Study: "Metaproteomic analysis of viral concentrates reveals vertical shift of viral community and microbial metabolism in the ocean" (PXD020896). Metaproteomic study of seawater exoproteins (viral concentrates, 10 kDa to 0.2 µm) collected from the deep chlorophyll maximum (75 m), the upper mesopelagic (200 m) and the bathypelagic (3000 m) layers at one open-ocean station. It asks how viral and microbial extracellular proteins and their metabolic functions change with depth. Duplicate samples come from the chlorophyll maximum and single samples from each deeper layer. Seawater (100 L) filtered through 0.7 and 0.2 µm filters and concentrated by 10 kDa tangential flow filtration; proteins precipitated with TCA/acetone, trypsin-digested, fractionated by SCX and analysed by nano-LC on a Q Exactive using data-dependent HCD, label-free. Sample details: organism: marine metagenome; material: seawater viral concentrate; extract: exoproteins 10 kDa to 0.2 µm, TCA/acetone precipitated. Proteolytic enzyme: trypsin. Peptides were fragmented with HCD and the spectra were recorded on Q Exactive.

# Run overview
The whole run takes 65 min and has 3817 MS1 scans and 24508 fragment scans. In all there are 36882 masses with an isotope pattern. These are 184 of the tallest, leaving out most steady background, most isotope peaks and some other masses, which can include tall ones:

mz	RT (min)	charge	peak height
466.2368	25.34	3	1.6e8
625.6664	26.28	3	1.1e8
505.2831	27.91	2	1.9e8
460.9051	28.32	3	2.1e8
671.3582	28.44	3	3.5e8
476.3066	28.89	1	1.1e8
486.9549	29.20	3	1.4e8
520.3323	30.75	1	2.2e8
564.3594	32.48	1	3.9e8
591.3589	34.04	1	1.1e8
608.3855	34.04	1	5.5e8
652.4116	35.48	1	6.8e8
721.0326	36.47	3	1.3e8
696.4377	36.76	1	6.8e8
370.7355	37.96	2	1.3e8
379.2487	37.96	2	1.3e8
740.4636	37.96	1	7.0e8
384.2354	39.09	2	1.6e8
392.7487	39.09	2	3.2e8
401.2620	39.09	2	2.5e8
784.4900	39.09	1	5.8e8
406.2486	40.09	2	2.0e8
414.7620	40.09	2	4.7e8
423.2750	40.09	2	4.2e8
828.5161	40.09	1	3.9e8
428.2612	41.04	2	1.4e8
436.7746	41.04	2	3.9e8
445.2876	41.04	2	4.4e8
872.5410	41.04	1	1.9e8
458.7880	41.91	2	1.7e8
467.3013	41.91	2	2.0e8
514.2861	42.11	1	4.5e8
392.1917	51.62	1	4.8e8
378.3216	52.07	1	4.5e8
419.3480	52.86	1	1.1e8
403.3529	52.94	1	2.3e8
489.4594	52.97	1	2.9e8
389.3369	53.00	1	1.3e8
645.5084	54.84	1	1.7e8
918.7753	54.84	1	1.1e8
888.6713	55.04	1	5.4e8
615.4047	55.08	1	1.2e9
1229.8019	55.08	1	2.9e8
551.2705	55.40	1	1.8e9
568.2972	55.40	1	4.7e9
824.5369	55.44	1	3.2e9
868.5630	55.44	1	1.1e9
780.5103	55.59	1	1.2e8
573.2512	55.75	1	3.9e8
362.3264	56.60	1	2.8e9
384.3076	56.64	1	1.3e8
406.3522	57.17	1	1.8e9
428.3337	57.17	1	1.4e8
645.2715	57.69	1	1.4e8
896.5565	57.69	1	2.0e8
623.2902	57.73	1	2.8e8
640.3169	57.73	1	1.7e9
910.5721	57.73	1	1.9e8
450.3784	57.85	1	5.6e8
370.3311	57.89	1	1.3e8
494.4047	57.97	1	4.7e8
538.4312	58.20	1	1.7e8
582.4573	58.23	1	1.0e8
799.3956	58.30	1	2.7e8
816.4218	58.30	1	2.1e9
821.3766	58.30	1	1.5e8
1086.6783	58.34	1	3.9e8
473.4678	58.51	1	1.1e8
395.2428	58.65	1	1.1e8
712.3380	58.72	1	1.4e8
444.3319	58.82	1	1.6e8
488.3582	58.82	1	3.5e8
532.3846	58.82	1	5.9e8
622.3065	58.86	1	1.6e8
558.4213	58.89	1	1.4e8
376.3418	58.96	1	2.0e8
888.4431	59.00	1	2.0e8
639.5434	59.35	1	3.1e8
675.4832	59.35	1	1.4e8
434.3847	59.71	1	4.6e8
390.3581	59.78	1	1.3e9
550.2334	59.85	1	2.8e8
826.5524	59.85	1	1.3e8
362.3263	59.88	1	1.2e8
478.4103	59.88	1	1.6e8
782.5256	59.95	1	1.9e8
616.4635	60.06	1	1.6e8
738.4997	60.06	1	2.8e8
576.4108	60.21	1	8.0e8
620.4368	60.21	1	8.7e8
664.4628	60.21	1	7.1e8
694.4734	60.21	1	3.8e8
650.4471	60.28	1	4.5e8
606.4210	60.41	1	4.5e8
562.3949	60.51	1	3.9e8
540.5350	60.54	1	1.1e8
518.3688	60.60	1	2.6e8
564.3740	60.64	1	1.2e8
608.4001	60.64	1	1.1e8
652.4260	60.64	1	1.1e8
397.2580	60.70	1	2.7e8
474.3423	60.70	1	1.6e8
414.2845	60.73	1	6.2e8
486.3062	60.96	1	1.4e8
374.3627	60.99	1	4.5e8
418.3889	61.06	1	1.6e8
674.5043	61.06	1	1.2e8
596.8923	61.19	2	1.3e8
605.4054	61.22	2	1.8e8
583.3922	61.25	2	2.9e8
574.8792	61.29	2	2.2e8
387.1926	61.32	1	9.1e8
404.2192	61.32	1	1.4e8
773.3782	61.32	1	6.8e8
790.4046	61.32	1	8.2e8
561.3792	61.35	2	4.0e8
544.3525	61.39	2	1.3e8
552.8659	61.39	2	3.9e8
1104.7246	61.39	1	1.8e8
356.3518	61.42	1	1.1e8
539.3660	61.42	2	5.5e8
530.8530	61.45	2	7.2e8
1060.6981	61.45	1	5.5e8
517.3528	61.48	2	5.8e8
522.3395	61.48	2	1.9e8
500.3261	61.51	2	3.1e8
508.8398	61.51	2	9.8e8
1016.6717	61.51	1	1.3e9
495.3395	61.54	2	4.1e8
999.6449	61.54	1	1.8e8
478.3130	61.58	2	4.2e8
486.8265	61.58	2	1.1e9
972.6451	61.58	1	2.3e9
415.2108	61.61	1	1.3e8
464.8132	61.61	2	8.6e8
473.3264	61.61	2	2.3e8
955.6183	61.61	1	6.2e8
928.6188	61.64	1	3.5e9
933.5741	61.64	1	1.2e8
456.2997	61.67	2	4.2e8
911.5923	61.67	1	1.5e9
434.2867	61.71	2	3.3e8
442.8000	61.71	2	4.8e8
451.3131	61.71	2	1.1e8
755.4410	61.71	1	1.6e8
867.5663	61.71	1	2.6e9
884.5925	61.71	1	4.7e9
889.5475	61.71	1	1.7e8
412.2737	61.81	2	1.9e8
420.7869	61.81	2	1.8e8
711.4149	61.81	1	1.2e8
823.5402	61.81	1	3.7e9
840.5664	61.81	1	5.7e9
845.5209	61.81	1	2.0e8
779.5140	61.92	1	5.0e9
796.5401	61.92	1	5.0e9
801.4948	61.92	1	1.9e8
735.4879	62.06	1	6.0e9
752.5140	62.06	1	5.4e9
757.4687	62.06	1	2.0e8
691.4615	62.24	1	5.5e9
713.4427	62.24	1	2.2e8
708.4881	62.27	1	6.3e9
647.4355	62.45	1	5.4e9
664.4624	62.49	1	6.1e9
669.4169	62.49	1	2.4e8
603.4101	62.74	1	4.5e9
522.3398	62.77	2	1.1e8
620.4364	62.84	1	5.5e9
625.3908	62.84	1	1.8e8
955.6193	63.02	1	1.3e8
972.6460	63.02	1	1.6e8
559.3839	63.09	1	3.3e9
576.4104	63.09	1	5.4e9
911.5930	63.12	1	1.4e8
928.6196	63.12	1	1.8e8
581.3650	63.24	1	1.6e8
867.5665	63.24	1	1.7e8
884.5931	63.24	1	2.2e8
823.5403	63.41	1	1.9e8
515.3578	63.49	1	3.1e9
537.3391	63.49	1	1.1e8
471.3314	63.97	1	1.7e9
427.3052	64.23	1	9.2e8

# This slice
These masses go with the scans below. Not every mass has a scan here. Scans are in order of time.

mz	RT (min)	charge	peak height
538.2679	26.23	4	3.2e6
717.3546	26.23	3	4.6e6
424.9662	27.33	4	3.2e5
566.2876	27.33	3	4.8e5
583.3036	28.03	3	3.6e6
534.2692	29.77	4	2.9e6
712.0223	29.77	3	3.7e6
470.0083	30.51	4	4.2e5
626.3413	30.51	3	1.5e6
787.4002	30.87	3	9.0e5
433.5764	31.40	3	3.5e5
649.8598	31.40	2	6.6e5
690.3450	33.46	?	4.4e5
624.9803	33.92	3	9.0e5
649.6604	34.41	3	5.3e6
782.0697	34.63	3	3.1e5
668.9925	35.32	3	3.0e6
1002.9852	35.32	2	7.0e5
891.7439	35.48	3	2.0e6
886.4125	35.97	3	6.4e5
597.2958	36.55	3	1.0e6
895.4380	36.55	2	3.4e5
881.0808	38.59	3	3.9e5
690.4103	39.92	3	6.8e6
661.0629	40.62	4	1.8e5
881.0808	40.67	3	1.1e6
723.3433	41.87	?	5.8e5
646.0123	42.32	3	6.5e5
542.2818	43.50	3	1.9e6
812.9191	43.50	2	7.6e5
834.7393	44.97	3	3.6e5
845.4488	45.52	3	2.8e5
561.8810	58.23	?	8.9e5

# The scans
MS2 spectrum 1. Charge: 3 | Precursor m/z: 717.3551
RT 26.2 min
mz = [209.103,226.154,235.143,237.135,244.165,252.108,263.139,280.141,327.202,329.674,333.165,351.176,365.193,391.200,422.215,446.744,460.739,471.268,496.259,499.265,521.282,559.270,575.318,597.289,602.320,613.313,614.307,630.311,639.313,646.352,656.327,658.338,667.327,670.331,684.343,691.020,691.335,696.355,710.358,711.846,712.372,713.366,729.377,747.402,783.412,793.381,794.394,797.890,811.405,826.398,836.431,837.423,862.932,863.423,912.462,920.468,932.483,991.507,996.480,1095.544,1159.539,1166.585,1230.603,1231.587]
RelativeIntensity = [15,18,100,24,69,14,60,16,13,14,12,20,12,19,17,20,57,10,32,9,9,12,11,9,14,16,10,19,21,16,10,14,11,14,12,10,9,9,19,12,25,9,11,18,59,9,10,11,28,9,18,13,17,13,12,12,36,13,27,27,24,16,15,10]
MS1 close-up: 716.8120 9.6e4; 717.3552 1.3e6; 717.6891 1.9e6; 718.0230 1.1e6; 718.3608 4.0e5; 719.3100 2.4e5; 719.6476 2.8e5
Shortlist:
  YVVHNVAHAYGQTATFM[+15.9949]PK [0.99]
Peaks accounted for: {"y2": 244.165, "y3": 391.200, "y5": 639.313, "y6": 710.358, "y7": 811.405, "y9": 996.480, "y10": 1159.539, "y15 2+": 826.398, "b2": 263.139, "b4": 499.265, "b5": 613.313, "b6": 712.372, "b7": 783.412, "b8": 920.468, "b8 2+": 460.739, "b9": 991.507, "b9 2+": 496.259, "b12 2+": 670.331, "y2-H2O": 226.154, "y3-CH4SO": 327.202, "y5-CH4SO": 575.318, "y6-CH4SO": 646.352, "y7-CH4SO": 747.402, "y7-H2O": 793.381, "y9-CH4SO": 932.483, "y10-CH4SO": 1095.544, "y11-CH4SO": 1166.585, "y15-CH4SO 2+": 794.394, "b11-H2O 2+": 597.289, "b13-H2O 2+": 711.846, "b15-H2O 2+": 797.890, "a2": 235.143, "a4": 471.268, "int(AH)": 209.103, "int(VH)": 237.135, "int(HN)": 252.108, "int(AHA)": 280.141, "int(VHN)": 351.176, "int(HNVA)": 422.215}

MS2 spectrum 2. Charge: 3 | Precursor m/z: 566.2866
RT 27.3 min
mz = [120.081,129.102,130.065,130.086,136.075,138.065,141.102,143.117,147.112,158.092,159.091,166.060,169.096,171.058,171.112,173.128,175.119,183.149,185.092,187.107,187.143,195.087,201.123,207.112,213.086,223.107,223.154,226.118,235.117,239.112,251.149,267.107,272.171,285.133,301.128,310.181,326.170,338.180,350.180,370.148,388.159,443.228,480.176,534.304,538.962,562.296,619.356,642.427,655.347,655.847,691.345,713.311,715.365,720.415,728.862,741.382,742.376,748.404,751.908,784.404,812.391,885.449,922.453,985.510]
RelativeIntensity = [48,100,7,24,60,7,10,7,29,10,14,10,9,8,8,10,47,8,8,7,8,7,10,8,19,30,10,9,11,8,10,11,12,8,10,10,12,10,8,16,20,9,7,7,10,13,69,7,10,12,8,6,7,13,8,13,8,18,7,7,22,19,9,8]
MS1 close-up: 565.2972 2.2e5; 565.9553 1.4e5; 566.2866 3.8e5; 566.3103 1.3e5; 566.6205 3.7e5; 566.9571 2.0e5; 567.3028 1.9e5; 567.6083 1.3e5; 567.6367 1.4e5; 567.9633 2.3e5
Shortlist:
  SYHPDIVHEPAIYR [0.90]
Peaks accounted for: {"y1": 175.119, "y2": 338.180, "y5": 619.356, "y5 2+": 310.181, "y6": 748.404, "y7": 885.449, "y7 2+": 443.228, "y11 2+": 655.347, "b3": 388.159, "b7": 812.391, "y1-NH3": 158.092, "y12-NH3 2+": 715.365, "b3-H2O": 370.148, "a2": 223.107, "int(PDI)": 326.170, "int(PDIVH)": 562.296, "Y immonium": 136.075, "y11 2+ M+1": 655.847}

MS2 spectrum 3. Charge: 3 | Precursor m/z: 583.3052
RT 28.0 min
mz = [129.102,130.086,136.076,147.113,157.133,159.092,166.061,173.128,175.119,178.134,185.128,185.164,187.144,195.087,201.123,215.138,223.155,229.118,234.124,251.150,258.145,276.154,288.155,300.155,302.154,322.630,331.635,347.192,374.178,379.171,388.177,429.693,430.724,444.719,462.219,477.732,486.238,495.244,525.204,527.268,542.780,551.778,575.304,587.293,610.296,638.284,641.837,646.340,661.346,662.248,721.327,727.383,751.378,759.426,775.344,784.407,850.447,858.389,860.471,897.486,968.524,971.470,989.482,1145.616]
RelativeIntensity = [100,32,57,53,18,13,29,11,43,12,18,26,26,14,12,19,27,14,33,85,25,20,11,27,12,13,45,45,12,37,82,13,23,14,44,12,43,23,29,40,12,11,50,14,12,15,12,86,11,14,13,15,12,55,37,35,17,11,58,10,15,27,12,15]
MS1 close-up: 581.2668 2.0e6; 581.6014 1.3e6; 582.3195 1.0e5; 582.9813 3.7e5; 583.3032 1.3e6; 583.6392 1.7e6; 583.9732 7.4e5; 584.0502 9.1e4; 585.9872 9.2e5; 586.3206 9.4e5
Shortlist:
  LHTNHGDITLALDAEK [0.99]
Peaks accounted for: {"y1": 147.113, "y2": 276.154, "y3": 347.192, "y4": 462.219, "y5": 575.304, "y5 2+": 288.155, "y6": 646.340, "y7": 759.426, "y8": 860.471, "y11": 1145.616, "y12 2+": 641.837, "b2": 251.150, "b5 2+": 302.154, "b7": 775.344, "b7 2+": 388.177, "b8 2+": 444.719, "b9": 989.482, "b9 2+": 495.244, "y1-H2O": 129.102, "y1-NH3": 130.086, "y2-H2O": 258.145, "b7-H2O 2+": 379.171, "b9-H2O": 971.470, "b9-H2O 2+": 486.238, "b10-H2O 2+": 542.780, "a2": 223.155, "int(LA-CO)": 157.133, "int(LA)": 185.128, "int(IT-CO)": 187.144, "int(HG)": 195.087, "int(DI-CO)": 201.123, "int(IT)": 215.138, "int(DI)": 229.118, "int(ALD)": 300.155}

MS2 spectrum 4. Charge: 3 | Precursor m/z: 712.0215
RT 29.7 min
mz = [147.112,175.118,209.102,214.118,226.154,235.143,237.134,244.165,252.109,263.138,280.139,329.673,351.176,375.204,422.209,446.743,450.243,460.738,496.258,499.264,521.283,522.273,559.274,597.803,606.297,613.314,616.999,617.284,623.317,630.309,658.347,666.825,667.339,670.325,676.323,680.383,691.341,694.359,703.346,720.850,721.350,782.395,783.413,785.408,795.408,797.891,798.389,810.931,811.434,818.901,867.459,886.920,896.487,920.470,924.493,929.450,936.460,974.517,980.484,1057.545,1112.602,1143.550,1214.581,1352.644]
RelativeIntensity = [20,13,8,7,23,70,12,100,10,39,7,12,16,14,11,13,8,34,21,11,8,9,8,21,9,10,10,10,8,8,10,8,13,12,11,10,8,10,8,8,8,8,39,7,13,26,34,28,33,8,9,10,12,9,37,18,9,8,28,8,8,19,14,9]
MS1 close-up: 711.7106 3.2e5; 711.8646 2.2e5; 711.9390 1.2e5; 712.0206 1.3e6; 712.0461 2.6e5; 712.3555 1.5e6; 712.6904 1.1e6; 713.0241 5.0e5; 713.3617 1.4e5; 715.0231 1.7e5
Compared with scan 1, this peptide measures about 16.00 Da lighter. Recurring here: scan 1's b4, b5, b7, b8, b8 2+, b9 2+, b12 2+ and y2. Moved by the same mass: scan 1's y3 to 375.204, y5 to 623.317, y6 to 694.359, y7 to 795.408, y9 to 980.484.
Shortlist:
  YVVHNVAHAYGQTATFMPK [0.99]
Peaks accounted for: {"y1": 147.112, "y2": 244.165, "y3": 375.204, "y4": 522.273, "y5": 623.317, "y6": 694.359, "y7": 795.408, "y9": 980.484, "y10": 1143.550, "y11": 1214.581, "y12 2+": 676.323, "y16 2+": 886.920, "y17 2+": 936.460, "b2": 263.138, "b4": 499.264, "b5": 613.314, "b7": 783.413, "b8": 920.470, "b8 2+": 460.738, "b9 2+": 496.258, "b11 2+": 606.297, "b12 2+": 670.325, "b13 2+": 720.850, "y2-H2O": 226.154, "b15-H2O 2+": 797.891, "b15-NH3 2+": 798.389, "a2": 235.143, "int(AH)": 209.102, "int(NV)": 214.118, "int(VH)": 237.134, "int(HN)": 252.109, "int(AHA)": 280.139, "int(VHN)": 351.176, "int(VVHN)": 450.243, "b13 2+ M+1": 721.350}

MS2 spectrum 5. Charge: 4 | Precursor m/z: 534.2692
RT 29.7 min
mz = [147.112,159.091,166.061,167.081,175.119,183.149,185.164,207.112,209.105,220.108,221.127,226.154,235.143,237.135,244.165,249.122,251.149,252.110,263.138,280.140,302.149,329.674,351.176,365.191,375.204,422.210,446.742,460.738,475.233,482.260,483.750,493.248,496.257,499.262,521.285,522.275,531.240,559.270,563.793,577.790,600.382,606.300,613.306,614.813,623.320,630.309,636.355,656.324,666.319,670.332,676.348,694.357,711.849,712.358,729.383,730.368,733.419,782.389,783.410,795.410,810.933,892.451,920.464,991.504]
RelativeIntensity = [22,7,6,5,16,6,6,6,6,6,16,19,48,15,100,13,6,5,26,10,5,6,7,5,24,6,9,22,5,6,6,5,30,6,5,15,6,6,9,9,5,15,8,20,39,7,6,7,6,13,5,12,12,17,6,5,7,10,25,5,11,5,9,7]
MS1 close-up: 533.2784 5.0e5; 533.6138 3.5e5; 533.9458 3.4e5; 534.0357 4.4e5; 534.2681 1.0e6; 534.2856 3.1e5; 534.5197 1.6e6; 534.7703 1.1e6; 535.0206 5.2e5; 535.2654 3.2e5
Same neutral mass as scan 4, in a different charge state and at about the same time. The peaks in common include that scan's b12 2+, y1, y2, y3, y4, y5, y6 and y7.
Shortlist:
  YVVHNVAHAYGQTATFMPK [0.99]
Peaks accounted for: {"y1": 147.112, "y2": 244.165, "y3": 375.204, "y4": 522.275, "y5": 623.320, "y6": 694.357, "y7": 795.410, "y13 2+": 711.849, "b2": 263.138, "b4": 499.262, "b5": 613.306, "b7": 783.410, "b8": 920.464, "b8 2+": 460.738, "b9": 991.504, "b9 2+": 496.257, "b10 2+": 577.790, "b11 2+": 606.300, "b12 2+": 670.332, "y2-H2O": 226.154, "y6-H2O": 676.348, "a2": 235.143, "int(TF-CO)": 221.127, "int(VH)": 237.135, "int(TF)": 249.122, "int(HN)": 252.110, "int(AHA)": 280.140, "int(VHN)": 351.176, "int(HNVA)": 422.210}

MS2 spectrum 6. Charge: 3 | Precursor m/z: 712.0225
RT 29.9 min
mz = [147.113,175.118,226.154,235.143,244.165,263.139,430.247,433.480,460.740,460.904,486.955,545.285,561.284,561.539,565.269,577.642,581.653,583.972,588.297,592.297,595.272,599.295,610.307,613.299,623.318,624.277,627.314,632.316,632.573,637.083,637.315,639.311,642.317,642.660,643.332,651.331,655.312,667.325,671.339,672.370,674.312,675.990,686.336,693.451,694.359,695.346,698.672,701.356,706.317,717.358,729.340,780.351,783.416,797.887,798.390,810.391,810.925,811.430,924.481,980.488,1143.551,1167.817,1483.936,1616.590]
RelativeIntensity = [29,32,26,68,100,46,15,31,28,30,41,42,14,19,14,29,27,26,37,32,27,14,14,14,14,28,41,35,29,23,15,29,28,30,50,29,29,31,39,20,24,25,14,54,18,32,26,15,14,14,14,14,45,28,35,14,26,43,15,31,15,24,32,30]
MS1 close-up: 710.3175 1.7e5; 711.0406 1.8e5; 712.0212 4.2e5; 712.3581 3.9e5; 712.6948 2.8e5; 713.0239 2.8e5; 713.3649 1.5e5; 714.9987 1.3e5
Same neutral mass as scan 5, at another charge and at about the same time. The peaks in common include scan 5's b2, b7, b8 2+, y1, y2, y5 and y6.
Shortlist:
  YVVHNVAHAYGQTATFMPK [0.99]
Peaks accounted for: {"y1": 147.113, "y2": 244.165, "y5": 623.318, "y6": 694.359, "y9": 980.488, "y10": 1143.551, "b2": 263.139, "b7": 783.416, "b8 2+": 460.740, "y2-H2O": 226.154, "y12-H2O 2+": 667.325, "b6-NH3": 695.346, "b15-H2O 2+": 797.887, "b15-NH3 2+": 798.390, "a2": 235.143}

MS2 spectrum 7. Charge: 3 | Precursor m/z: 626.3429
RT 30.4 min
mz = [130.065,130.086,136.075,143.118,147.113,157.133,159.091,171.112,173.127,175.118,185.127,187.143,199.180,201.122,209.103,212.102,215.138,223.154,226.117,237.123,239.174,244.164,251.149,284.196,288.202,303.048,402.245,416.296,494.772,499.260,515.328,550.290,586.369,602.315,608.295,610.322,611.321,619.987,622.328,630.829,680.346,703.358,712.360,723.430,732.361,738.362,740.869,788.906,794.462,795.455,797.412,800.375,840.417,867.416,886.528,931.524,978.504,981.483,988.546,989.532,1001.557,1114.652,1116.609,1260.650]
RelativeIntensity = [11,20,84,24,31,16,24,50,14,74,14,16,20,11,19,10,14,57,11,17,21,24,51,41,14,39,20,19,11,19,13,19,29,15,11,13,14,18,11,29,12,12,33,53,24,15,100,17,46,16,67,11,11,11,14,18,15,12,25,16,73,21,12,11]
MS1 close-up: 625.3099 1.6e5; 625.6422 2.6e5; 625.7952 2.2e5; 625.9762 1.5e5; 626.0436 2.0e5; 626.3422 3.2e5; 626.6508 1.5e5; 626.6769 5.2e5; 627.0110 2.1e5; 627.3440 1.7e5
Shortlist:
  VAILGYGSQGHAHALNLR [0.99]
Peaks accounted for: {"y1": 175.118, "y2": 288.202, "y3": 402.245, "y4": 515.328, "y5": 586.369, "y6": 723.430, "y7": 794.462, "y8": 931.524, "y9": 988.546, "y9 2+": 494.772, "y10": 1116.609, "y11 2+": 602.315, "y12": 1260.650, "y12 2+": 630.829, "y13 2+": 712.360, "y14 2+": 740.869, "y15 2+": 797.412, "b2": 171.112, "b3": 284.196, "y10-NH3 2+": 550.290, "y13-H2O 2+": 703.358, "y14-NH3 2+": 732.361, "y15-NH3 2+": 788.906, "a2": 143.118, "int(AI-CO)": 157.133, "int(AI)": 185.127, "int(HA)": 209.103, "Y immonium": 136.075}

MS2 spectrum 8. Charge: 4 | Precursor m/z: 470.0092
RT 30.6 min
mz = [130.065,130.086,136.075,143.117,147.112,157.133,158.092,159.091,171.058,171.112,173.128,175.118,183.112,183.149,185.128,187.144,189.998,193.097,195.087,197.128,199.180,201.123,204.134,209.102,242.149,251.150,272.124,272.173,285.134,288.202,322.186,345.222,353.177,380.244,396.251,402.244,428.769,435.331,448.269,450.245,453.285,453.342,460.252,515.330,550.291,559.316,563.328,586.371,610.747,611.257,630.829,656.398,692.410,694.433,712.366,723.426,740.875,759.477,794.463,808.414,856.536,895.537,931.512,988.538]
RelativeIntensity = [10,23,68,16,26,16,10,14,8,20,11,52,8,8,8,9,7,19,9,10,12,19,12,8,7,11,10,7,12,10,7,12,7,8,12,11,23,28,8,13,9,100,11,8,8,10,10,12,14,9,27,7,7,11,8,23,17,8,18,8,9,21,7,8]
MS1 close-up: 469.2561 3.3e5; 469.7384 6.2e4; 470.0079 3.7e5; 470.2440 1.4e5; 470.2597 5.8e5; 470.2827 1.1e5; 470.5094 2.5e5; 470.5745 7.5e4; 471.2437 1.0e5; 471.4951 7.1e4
The same neutral mass as scan 7, in a different charge state and at about the same time. Recurring here: scan 7's y5, y6, y7, y8, y9, y12 2+, y13 2+ and y14 2+.
Shortlist:
  VAILGYGSQGHAHALNLR [0.99]
Peaks accounted for: {"y1": 175.118, "y2": 288.202, "y3": 402.244, "y4": 515.330, "y5": 586.371, "y6": 723.426, "y7": 794.463, "y8": 931.512, "y9": 988.538, "y12 2+": 630.829, "y13 2+": 712.366, "y14 2+": 740.875, "b2": 171.112, "y1-NH3": 158.092, "y10-NH3 2+": 550.291, "a2": 143.117, "int(HAL)": 322.186, "Y immonium": 136.075}

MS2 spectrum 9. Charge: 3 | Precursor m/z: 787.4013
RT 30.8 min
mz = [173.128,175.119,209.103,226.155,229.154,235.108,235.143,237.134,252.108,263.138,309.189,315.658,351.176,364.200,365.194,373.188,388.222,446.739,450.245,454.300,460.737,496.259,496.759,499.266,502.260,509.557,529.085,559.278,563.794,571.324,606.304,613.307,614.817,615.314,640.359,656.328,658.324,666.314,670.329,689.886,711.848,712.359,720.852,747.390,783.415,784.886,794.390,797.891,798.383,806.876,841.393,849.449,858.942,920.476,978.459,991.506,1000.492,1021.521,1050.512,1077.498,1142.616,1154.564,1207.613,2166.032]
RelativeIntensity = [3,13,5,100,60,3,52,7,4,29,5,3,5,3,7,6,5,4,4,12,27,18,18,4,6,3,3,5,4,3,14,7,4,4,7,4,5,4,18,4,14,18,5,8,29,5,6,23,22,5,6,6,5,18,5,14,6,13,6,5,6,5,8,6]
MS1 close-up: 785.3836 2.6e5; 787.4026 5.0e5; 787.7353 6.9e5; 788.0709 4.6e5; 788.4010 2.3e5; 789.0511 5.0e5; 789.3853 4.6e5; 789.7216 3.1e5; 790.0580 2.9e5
Against scan 1, this peptide measures about 210.14 Da heavier. The peaks in common include scan 1's b4, b5, b7, b8, b8 2+, b9, b9 2+ and b12 2+. Moved by the same mass: scan 1's y2 to 454.300 (y4 here), y5 to 849.449 (y7 here), y7 to 1021.521 (y9 here).
Shortlist:
  YVVHNVAHAYGQTATFM[+15.9949]PKPL [0.99]
Peaks accounted for: {"y2": 229.154, "y4": 454.300, "y7": 849.449, "y9": 1021.521, "b2": 263.138, "b4": 499.266, "b5": 613.307, "b7": 783.415, "b8": 920.476, "b8 2+": 460.737, "b9": 991.506, "b9 2+": 496.259, "b10": 1154.564, "b11 2+": 606.304, "b12 2+": 670.329, "b13 2+": 720.852, "y9-H2O 2+": 502.260, "y11-CH4SO": 1142.616, "y13-NH3 2+": 712.359, "b13-H2O 2+": 711.848, "b15-H2O 2+": 797.891, "b15-NH3 2+": 798.383, "a2": 235.143, "int(AH)": 209.103, "int(PK)": 226.155, "int(AY)": 235.108, "int(VH)": 237.134, "int(HN)": 252.108, "int(VHN)": 351.176, "int(M[+15.9949]PK)": 373.188, "int(VVHN)": 450.245, "b9 2+ M+1": 496.759}

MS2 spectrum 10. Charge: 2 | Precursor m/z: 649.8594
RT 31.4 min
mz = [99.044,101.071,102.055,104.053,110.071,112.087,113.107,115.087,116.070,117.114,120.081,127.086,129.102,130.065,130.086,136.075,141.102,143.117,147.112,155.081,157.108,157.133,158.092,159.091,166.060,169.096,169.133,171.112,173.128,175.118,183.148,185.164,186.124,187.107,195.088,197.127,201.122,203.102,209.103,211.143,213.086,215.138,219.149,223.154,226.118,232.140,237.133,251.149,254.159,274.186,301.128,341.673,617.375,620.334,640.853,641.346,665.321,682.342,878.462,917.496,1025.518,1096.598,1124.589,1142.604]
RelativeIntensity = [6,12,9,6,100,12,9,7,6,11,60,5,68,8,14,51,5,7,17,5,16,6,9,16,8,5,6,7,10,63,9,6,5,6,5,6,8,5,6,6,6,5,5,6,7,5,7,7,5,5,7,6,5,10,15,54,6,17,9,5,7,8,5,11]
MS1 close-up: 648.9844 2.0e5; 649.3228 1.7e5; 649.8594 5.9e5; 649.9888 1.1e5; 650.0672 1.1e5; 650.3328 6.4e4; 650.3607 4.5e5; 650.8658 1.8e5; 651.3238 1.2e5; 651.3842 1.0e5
Shortlist:
  RPQWNPVFVR [0.90]
Peaks accounted for: {"y1": 175.118, "y2": 274.186, "y5": 617.375, "y7": 917.496, "y9": 1142.604, "b2": 254.159, "b5": 682.342, "b5 2+": 341.673, "b7": 878.462, "b8": 1025.518, "b9": 1124.589, "y1-H2O": 157.108, "y1-NH3": 158.092, "b2-NH3": 237.133, "b5-NH3": 665.321, "a9": 1096.598, "precursor-H2O 2+": 640.853, "precursor-NH3 2+": 641.346, "Q immonium": 101.071, "R-NH3 immonium": 112.087, "F immonium": 120.081, "W immonium": 159.091}

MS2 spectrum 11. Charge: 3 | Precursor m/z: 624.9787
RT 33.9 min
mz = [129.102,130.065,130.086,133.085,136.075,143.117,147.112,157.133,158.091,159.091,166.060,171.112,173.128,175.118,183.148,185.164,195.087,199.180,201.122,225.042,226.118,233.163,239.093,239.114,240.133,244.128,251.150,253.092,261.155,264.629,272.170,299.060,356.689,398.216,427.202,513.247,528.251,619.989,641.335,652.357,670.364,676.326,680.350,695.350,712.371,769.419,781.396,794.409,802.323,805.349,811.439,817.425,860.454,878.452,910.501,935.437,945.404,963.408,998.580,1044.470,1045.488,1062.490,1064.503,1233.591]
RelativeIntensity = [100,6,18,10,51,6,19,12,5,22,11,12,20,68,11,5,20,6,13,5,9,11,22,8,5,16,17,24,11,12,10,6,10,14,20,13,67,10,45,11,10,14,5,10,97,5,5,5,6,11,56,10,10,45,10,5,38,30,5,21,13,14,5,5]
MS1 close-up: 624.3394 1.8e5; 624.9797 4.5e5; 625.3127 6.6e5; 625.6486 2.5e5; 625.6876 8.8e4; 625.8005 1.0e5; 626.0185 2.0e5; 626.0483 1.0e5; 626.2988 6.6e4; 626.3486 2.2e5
Shortlist:
  FLHDYEGTVVAITHDR [0.99]
Peaks accounted for: {"y1": 175.118, "y3": 427.202, "y4": 528.251, "y4 2+": 264.629, "y5": 641.335, "y6": 712.371, "y6 2+": 356.689, "y7": 811.439, "y8": 910.501, "b2": 261.155, "b3": 398.216, "b4": 513.247, "b6": 805.349, "b8": 963.408, "b9": 1062.490, "y1-NH3": 158.091, "y6-NH3": 695.350, "y7-NH3": 794.409, "b8-H2O": 945.404, "b9-H2O": 1044.470, "a2": 233.163, "int(VA-CO)": 143.117, "int(VA)": 171.112, "int(TV-CO)": 173.128, "int(TV)": 201.122, "int(TH)": 239.114, "int(LH)": 251.150, "int(HD)": 253.092, "Y immonium": 136.075}

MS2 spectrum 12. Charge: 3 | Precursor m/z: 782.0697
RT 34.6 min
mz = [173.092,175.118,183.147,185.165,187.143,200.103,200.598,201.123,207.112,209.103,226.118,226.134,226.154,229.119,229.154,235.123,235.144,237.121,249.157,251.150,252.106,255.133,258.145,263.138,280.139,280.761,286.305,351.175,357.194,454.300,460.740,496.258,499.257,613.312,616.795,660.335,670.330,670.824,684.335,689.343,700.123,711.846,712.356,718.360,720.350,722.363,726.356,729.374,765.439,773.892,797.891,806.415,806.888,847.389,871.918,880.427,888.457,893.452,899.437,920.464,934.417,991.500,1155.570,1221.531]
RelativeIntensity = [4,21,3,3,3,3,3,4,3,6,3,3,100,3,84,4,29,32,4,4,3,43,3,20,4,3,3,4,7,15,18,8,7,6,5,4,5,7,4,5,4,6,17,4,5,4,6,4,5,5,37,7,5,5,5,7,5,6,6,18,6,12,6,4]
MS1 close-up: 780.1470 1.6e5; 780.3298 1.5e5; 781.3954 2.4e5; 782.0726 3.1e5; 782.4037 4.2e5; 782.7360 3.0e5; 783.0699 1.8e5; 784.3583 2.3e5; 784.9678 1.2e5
Compared with scan 9, the neutral mass is about 15.99 Da lighter. The peaks in common include scan 9's b5, b8, b8 2+, b9, b9 2+, b12 2+, y2 and y4.
Shortlist:
  YVVHNVAHAYGQTATFMPKPL [0.99]
Peaks accounted for: {"y2": 229.154, "y4": 454.300, "b2": 263.138, "b4": 499.257, "b5": 613.312, "b8": 920.464, "b8 2+": 460.740, "b9": 991.500, "b9 2+": 496.258, "b12 2+": 670.330, "b15 2+": 806.888, "b16 2+": 880.427, "b13-H2O 2+": 711.846, "b15-H2O 2+": 797.891, "b16-NH3 2+": 871.918, "a2": 235.144, "int(TA)": 173.092, "int(AH)": 209.103, "int(PK)": 226.154, "int(AHA)": 280.139, "int(VHN)": 351.175, "int(MPK)": 357.194}

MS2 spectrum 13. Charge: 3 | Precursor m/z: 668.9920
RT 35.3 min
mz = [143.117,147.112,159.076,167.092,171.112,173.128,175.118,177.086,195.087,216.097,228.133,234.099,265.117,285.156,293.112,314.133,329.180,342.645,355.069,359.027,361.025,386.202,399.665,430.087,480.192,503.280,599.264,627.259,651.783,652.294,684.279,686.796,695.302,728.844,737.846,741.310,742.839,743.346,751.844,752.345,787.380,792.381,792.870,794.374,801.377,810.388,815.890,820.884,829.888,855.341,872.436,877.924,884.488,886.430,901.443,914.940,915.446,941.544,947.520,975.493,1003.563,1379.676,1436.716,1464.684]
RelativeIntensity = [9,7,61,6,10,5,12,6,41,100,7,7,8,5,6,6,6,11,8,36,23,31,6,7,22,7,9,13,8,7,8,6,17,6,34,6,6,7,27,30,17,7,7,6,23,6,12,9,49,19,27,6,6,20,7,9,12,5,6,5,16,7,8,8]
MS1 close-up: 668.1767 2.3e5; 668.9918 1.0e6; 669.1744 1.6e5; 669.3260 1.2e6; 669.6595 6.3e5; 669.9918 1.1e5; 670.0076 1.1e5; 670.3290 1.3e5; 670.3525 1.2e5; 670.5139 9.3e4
Shortlist:
  HGGGGGGFGGGGFGSRSLVGLGGT [0.99]
Peaks accounted for: {"y2": 177.086, "y6": 503.280, "b2": 195.087, "b7": 480.192, "b8": 627.259, "b8 2+": 314.133, "b9": 684.279, "b9 2+": 342.645, "b11 2+": 399.665, "b12": 855.341, "b16 2+": 651.783, "b17 2+": 695.302, "b18 2+": 751.844, "b19 2+": 801.377, "b20 2+": 829.888, "b21 2+": 886.430, "b22 2+": 914.940, "y2-H2O": 159.076, "y3-H2O": 216.097, "y4-H2O": 329.180, "y5-H2O": 386.202, "b3-H2O": 234.099, "b18-H2O 2+": 742.839, "b19-NH3 2+": 792.870, "b20-H2O 2+": 820.884, "b21-NH3 2+": 877.924, "a2": 167.092, "a8": 599.264, "int(GL-CO)": 143.117, "int(GL)": 171.112, "int(GLG)": 228.133, "int(GLGG)": 285.156, "b18-H2O 2+ M+1": 743.346, "b18 2+ M+1": 752.345, "b22 2+ M+1": 915.446}

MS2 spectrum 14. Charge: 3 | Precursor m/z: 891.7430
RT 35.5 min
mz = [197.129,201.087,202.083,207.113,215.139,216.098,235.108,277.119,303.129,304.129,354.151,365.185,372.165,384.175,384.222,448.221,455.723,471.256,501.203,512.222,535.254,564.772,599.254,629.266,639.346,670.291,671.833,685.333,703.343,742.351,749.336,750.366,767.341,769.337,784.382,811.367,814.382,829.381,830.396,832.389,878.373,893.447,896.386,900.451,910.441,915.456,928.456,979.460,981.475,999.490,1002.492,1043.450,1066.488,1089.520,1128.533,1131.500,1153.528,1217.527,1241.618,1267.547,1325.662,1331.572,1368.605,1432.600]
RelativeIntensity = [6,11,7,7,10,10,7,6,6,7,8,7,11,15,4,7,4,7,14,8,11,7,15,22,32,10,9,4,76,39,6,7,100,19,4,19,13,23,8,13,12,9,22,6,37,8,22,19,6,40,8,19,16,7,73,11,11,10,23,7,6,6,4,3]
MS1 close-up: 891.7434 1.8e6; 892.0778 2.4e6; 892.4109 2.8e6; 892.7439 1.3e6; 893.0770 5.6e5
Shortlist:
  AYHEQLSVAEITNSSFEPASM[+15.9949]M[+15.9949]AK [0.99]
Peaks accounted for: {"y3": 365.185, "y4": 512.222, "y5": 599.254, "y6": 670.291, "y7": 767.341, "y7 2+": 384.175, "y8": 896.386, "y9": 1043.450, "y11": 1217.527, "y12": 1331.572, "y13": 1432.600, "b2": 235.108, "b3": 372.165, "b4": 501.203, "b5": 629.266, "b6": 742.351, "b7": 829.381, "b8": 928.456, "b9": 999.490, "b10": 1128.533, "b10 2+": 564.772, "b11": 1241.618, "b12 2+": 671.833, "y4-CH4SO": 448.221, "y5-CH4SO": 535.254, "y7-CH4SO": 703.343, "y7-H2O": 749.336, "y8-CH4SO": 832.389, "y8-H2O": 878.373, "y9-CH4SO": 979.460, "y10-CH4SO": 1066.488, "y13-CH4SO": 1368.605, "b3-H2O": 354.151, "b7-H2O": 811.367, "b8-H2O": 910.441, "b8-H2O 2+": 455.723, "b9-H2O": 981.475, "a2": 207.113, "a8": 900.451, "int(IT-H2O)": 197.129, "int(AE)": 201.087, "int(NS)": 202.083, "int(IT)": 215.139, "int(TN)": 216.098, "int(FE)": 277.119, "int(TNS)": 303.129}

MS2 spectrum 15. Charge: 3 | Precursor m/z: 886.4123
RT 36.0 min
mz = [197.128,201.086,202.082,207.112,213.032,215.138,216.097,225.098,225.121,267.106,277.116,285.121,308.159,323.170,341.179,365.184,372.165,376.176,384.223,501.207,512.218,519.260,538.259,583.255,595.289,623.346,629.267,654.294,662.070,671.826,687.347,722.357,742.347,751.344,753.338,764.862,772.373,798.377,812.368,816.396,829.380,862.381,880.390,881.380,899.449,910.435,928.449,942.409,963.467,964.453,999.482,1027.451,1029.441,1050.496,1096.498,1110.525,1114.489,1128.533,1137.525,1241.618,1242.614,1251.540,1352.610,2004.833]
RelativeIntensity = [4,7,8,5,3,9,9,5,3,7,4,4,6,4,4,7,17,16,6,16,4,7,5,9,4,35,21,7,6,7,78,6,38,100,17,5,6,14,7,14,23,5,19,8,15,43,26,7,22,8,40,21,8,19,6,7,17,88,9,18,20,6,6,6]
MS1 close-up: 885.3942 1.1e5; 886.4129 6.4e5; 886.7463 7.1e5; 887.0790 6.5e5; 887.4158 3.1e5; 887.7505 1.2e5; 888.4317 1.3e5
Against scan 14, the neutral mass is about 15.99 Da lighter. Recurring here: scan 14's b6, b7, b8, b9, b10, b11, b12 2+ and y3. Moved by the same mass, divided by the ion's charge: scan 14's y5 to 583.255, y6 to 654.294, y7 to 751.344, y7 2+ to 376.176, y8 to 880.390.
Shortlist:
  AYHEQLSVAEITNSSFEPASMM[+15.9949]AK [0.95]
Peaks accounted for: {"y3": 365.184, "y5": 583.255, "y6": 654.294, "y7": 751.344, "y7 2+": 376.176, "y8": 880.390, "y9": 1027.451, "y10": 1114.489, "b3": 372.165, "b4": 501.207, "b5": 629.267, "b6": 742.347, "b7": 829.380, "b8": 928.449, "b9": 999.482, "b10": 1128.533, "b11": 1241.618, "b12 2+": 671.826, "b14 2+": 772.373, "y5-CH4SO": 519.260, "y7-CH4SO": 687.347, "y8-H2O": 862.381, "y11-CH4SO": 1137.525, "y13-CH4SO": 1352.610, "b8-H2O": 910.435, "b10-H2O": 1110.525, "a2": 207.112, "int(IT-H2O)": 197.128, "int(AE)": 201.086, "int(NS)": 202.082, "int(IT)": 215.138, "int(TN)": 216.097, "int(HE)": 267.106, "int(FE)": 277.116, "b11 M+1": 1242.614}

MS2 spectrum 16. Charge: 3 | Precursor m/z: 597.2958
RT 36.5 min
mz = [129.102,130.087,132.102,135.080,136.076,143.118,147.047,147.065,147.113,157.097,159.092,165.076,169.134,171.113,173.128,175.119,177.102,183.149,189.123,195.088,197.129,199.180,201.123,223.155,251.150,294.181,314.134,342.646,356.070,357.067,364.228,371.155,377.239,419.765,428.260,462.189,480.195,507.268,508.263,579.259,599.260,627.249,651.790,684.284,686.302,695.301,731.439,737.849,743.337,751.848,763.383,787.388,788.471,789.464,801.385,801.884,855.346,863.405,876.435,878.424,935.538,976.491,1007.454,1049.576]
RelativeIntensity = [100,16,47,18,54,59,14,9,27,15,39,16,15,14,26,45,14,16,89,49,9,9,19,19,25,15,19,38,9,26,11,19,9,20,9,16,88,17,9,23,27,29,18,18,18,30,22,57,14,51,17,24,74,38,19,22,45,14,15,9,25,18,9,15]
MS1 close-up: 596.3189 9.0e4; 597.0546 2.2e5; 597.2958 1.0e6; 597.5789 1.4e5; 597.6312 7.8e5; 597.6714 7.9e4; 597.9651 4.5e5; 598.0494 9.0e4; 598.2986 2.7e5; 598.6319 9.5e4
Relative to scan 13, this peptide measures about 215.09 Da lighter. Recurring here: that scan's b8 2+, b9, b9 2+, b12, b16 2+, b17 2+, b18 2+ and b19 2+.
Shortlist:
  HGGGGGGFGGGGFGSRSLVGL [0.99]
Peaks accounted for: {"y1": 132.102, "y2": 189.123, "y7": 731.439, "y8": 788.471, "y9": 935.538, "y11": 1049.576, "b2": 195.088, "b7": 480.195, "b8 2+": 314.134, "b9": 684.284, "b9 2+": 342.646, "b10 2+": 371.155, "b12": 855.346, "b16 2+": 651.790, "b17 2+": 695.301, "b18 2+": 751.848, "b19 2+": 801.385, "y2-H2O": 171.113, "b7-H2O": 462.189, "b17-H2O 2+": 686.302, "b18-NH3 2+": 743.337, "int(VG-CO)": 129.102, "int(VG)": 157.097, "int(SL-CO)": 173.128, "int(SL)": 201.123, "b19 2+ M+1": 801.884}

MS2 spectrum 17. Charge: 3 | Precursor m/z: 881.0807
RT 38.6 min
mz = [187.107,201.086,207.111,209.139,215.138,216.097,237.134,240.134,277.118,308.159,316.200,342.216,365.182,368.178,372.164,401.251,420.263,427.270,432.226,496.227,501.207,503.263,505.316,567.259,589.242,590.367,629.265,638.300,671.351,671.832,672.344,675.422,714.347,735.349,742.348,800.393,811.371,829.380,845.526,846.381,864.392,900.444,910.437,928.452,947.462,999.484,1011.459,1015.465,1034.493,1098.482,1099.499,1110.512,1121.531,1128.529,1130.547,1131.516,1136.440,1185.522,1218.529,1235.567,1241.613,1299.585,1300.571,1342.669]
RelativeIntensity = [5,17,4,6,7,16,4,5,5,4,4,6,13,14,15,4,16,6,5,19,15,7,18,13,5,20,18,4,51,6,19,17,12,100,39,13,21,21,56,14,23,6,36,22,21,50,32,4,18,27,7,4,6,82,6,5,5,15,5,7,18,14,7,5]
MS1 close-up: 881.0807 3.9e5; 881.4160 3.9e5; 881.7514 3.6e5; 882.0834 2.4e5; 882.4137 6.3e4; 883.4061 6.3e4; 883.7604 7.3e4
Relative to scan 15, the neutral mass is about 15.99 Da lighter. Recurring here: scan 15's b5, b6, b7, b8, b9, b10, b11 and b12 2+. Moved by the same mass, divided by the ion's charge: scan 15's y5 to 567.259, y6 to 638.300, y7 to 735.349, y7 2+ to 368.178, y8 to 864.392.
Shortlist:
  AYHEQLSVAEITNSSFEPASMMAK [0.99]
Peaks accounted for: {"y5": 567.259, "y6": 638.300, "y7": 735.349, "y7 2+": 368.178, "y8": 864.392, "y9": 1011.459, "y10": 1098.482, "y11": 1185.522, "b3": 372.164, "b4": 501.207, "b5": 629.265, "b6": 742.348, "b7": 829.380, "b8": 928.452, "b9": 999.484, "b10": 1128.529, "b11": 1241.613, "b12": 1342.669, "b12 2+": 671.832, "y8-H2O": 846.381, "b7-H2O": 811.371, "b8-H2O": 910.437, "b10-H2O": 1110.512, "a2": 207.111, "int(SV)": 187.107, "int(AE)": 201.086, "int(IT)": 215.138, "int(TN)": 216.097, "int(FE)": 277.118, "int(PASMMA)": 589.242}

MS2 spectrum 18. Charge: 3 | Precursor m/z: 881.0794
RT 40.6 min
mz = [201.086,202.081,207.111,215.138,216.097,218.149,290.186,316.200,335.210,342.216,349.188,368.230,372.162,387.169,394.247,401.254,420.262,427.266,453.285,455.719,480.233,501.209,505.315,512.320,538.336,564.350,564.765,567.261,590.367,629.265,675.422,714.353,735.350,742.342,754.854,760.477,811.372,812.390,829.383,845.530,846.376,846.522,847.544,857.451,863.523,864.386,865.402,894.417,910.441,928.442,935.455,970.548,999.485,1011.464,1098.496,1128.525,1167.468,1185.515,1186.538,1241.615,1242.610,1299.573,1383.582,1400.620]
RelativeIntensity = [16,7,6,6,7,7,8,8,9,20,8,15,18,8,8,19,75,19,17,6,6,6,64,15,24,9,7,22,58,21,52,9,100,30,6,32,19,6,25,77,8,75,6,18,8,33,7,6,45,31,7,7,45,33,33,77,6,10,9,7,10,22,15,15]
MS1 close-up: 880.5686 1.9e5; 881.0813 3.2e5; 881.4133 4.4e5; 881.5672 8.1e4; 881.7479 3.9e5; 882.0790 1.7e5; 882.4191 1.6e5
The same precursor as scan 17, but 2 min later. Shared peaks include scan 17's b10, b11, y5, y7, y8, y9, y10 and y11.
Shortlist:
  AYHEQLSVAEITNSSFEPASMMAK [0.99]
Peaks accounted for: {"y2": 218.149, "y3": 349.188, "y4": 480.233, "y5": 567.261, "y7": 735.350, "y8": 864.386, "y9": 1011.464, "y10": 1098.496, "y11": 1185.515, "y12": 1299.573, "y13": 1400.620, "b3": 372.162, "b4": 501.209, "b5": 629.265, "b6": 742.342, "b7": 829.383, "b8": 928.442, "b9": 999.485, "b10": 1128.525, "b10 2+": 564.765, "b11": 1241.615, "y8-H2O": 846.376, "y13-NH3": 1383.582, "b7-H2O": 811.372, "b8-H2O": 910.441, "b8-H2O 2+": 455.719, "a2": 207.111, "a6": 714.353, "int(AE)": 201.086, "int(NS)": 202.081, "int(IT)": 215.138, "int(TN)": 216.097, "int(PASM)": 387.169, "b11 M+1": 1242.610}

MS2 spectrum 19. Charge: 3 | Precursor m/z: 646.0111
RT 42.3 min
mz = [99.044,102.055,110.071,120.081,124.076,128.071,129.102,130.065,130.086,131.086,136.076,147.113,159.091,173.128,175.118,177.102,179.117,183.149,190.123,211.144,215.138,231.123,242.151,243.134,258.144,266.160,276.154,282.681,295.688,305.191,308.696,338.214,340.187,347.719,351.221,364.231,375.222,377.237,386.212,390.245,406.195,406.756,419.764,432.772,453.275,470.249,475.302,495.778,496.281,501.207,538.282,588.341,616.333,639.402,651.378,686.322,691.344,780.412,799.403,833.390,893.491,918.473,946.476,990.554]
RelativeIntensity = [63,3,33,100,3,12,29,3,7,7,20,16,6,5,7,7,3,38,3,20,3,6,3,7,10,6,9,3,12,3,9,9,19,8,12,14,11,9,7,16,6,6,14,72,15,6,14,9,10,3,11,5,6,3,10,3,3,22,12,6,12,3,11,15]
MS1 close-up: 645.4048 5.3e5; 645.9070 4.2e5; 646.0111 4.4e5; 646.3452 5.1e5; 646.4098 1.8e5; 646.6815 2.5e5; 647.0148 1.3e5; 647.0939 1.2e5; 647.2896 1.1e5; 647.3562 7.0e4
Shortlist:
  KHSEFIGFPIELYVEK [0.99]
Peaks accounted for: {"y1": 147.113, "y2": 276.154, "y3": 375.222, "y4": 538.282, "y5": 651.378, "y6": 780.412, "y7": 893.491, "y8": 990.554, "y8 2+": 495.778, "b2": 266.160, "b3 2+": 177.102, "b7": 799.403, "b8": 946.476, "y1-H2O": 129.102, "y1-NH3": 130.086, "y2-H2O": 258.144, "int(PIE)": 340.187, "int(ELY)": 406.195, "int(HSEF)": 501.207, "int(PIELY)": 616.333, "E immonium": 102.055, "H immonium": 110.071, "F immonium": 120.081, "Y immonium": 136.076, "y8 2+ M+1": 496.281}

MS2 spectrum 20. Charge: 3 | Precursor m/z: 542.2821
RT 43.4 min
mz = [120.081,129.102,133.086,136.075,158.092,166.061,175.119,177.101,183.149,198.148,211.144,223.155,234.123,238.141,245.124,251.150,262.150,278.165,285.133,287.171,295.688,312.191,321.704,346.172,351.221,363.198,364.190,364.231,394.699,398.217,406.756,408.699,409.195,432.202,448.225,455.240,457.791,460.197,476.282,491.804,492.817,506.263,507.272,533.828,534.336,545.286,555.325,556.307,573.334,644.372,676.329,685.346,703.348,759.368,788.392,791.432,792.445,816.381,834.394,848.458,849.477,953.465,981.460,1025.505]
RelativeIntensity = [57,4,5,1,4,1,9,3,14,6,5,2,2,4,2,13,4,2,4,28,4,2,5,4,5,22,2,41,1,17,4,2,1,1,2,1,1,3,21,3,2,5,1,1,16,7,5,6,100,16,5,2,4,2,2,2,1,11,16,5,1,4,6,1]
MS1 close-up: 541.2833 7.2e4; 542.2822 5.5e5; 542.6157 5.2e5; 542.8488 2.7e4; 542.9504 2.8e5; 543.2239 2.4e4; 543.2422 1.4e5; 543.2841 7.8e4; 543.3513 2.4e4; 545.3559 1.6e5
Shortlist:
  LHFFMTGFAPLTSR [0.99]
Peaks accounted for: {"y1": 175.119, "y2": 262.150, "y3": 363.198, "y4": 476.282, "y5": 573.334, "y5 2+": 287.171, "y6": 644.372, "y7": 791.432, "y8": 848.458, "b2": 251.150, "b3": 398.217, "b4": 545.286, "b5": 676.329, "b7": 834.394, "b8": 981.460, "y1-NH3": 158.092, "y2-NH3": 245.124, "y3-NH3": 346.172, "y5-H2O": 555.325, "y5-NH3": 556.307, "y5-H2O 2+": 278.165, "b6-H2O": 759.368, "b7-H2O": 816.381, "b7-H2O 2+": 408.699, "a2": 223.155, "a8": 953.465, "int(PL-CO)": 183.149, "int(PL)": 211.144, "int(HF)": 285.133, "int(PLT)": 312.191, "int(HFF)": 432.202, "F immonium": 120.081}

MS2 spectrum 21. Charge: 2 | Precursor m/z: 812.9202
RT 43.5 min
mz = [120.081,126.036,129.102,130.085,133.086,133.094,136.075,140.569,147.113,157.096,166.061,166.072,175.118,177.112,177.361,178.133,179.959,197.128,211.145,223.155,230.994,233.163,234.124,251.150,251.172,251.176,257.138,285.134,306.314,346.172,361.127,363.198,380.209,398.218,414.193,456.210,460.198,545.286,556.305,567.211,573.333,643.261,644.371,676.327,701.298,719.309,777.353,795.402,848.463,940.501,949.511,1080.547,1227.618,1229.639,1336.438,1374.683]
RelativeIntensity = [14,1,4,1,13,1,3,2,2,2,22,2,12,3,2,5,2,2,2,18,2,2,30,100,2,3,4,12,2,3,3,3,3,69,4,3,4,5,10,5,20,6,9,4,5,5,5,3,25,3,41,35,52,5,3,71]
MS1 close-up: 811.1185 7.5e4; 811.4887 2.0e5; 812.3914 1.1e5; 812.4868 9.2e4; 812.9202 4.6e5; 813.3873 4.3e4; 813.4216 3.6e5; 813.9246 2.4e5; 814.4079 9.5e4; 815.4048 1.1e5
The same neutral mass as scan 20, in a different charge state and at about the same time. Recurring here: scan 20's b3, b4, b5, y1, y3, y5, y6 and y8.
Shortlist:
  LHFFMTGFAPLTSR [0.99]
Peaks accounted for: {"y1": 175.118, "y3": 363.198, "y5": 573.333, "y6": 644.371, "y8": 848.463, "y9": 949.511, "y10": 1080.547, "y11": 1227.618, "y12": 1374.683, "b2": 251.150, "b3": 398.218, "b4": 545.286, "b5": 676.327, "y3-NH3": 346.172, "y5-NH3": 556.305, "b3-H2O": 380.209, "a2": 223.155, "int(PL)": 211.145, "int(HF-CO)": 257.138, "int(HF)": 285.134, "F immonium": 120.081}

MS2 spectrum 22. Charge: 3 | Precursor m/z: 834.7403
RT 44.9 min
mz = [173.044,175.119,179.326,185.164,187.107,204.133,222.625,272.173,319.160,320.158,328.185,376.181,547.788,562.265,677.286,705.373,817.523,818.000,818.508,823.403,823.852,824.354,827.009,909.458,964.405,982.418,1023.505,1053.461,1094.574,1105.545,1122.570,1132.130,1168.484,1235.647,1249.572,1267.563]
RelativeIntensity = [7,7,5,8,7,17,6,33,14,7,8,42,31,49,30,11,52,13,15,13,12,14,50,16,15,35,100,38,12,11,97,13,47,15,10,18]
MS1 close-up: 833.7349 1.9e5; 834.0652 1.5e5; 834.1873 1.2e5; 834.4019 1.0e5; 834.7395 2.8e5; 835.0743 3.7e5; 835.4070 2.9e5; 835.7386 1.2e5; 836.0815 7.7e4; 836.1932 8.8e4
Shortlist:
  WIGGHGTSIGGVIVDAGTFDWGN[+0.9840]GK [0.98]
Peaks accounted for: {"y2": 204.133, "y3": 319.160, "y4": 376.181, "y5": 562.265, "y6": 677.286, "y7": 824.354, "y9": 982.418, "y10": 1053.461, "y11": 1168.484, "y12": 1267.563, "b9": 909.458, "b11": 1023.505, "b12": 1122.570, "b13": 1235.647, "y2-NH3": 187.107, "y9-H2O": 964.405, "a2": 272.173, "a12": 1094.574, "int(IVD)": 328.185}

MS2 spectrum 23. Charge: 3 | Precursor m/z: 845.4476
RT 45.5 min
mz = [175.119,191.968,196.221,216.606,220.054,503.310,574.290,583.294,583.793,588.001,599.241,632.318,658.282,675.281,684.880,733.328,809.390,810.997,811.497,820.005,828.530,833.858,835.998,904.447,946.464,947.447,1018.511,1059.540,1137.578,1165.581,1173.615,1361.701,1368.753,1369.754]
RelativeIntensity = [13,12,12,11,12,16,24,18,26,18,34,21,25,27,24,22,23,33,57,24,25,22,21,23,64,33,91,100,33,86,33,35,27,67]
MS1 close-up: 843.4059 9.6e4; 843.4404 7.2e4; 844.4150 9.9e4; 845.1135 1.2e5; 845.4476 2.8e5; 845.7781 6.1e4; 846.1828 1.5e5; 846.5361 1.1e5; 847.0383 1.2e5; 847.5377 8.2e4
Shortlist:
  RIPNFFENFPVILEDKEGNVR as its M+1 isotope [0.90]
Peaks accounted for: {"y1": 175.119, "y5": 574.290, "y8": 946.464, "y9": 1059.540, "y12": 1368.753, "y12 2+": 684.880, "b8": 1018.511, "b9": 1165.581, "b9 2+": 583.294, "b11": 1361.701, "a9": 1137.578, "b9 2+ M+1": 583.793, "y12 M+1": 1369.754}

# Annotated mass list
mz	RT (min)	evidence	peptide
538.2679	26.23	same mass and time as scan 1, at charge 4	YVVHNVAHAYGQTATFM[+15.9949]PK
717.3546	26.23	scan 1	YVVHNVAHAYGQTATFM[+15.9949]PK
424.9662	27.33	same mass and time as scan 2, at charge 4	SYHPDIVHEPAIYR
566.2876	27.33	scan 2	SYHPDIVHEPAIYR
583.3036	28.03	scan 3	LHTNHGDITLALDAEK
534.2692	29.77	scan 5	YVVHNVAHAYGQTATFMPK
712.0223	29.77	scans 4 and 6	YVVHNVAHAYGQTATFMPK
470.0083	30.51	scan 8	VAILGYGSQGHAHALNLR
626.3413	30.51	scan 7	VAILGYGSQGHAHALNLR
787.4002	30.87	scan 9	YVVHNVAHAYGQTATFM[+15.9949]PKPL
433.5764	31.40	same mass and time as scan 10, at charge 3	RPQWNPVFVR
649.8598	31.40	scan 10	RPQWNPVFVR
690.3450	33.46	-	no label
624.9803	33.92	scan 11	FLHDYEGTVVAITHDR
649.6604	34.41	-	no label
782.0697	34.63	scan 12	YVVHNVAHAYGQTATFMPKPL
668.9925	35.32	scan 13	HGGGGGGFGGGGFGSRSLVGLGGT
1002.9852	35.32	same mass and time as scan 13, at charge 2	HGGGGGGFGGGGFGSRSLVGLGGT
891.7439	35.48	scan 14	AYHEQLSVAEITNSSFEPASM[+15.9949]M[+15.9949]AK
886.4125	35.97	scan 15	AYHEQLSVAEITNSSFEPASMM[+15.9949]AK
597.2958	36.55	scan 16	HGGGGGGFGGGGFGSRSLVGL
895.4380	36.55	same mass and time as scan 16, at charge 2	HGGGGGGFGGGGFGSRSLVGL
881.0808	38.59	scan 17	AYHEQLSVAEITNSSFEPASMMAK
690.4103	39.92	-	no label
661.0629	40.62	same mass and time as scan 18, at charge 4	AYHEQLSVAEITNSSFEPASMMAK
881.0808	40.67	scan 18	AYHEQLSVAEITNSSFEPASMMAK
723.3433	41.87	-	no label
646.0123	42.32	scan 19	KHSEFIGFPIELYVEK
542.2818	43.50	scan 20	LHFFMTGFAPLTSR
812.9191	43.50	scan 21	LHFFMTGFAPLTSR
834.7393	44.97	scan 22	WIGGHGTSIGGVIVDAGTFDWGN[+0.9840]GK
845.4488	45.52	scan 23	RIPNFFENFPVILEDKEGNVR as its M+1 isotope
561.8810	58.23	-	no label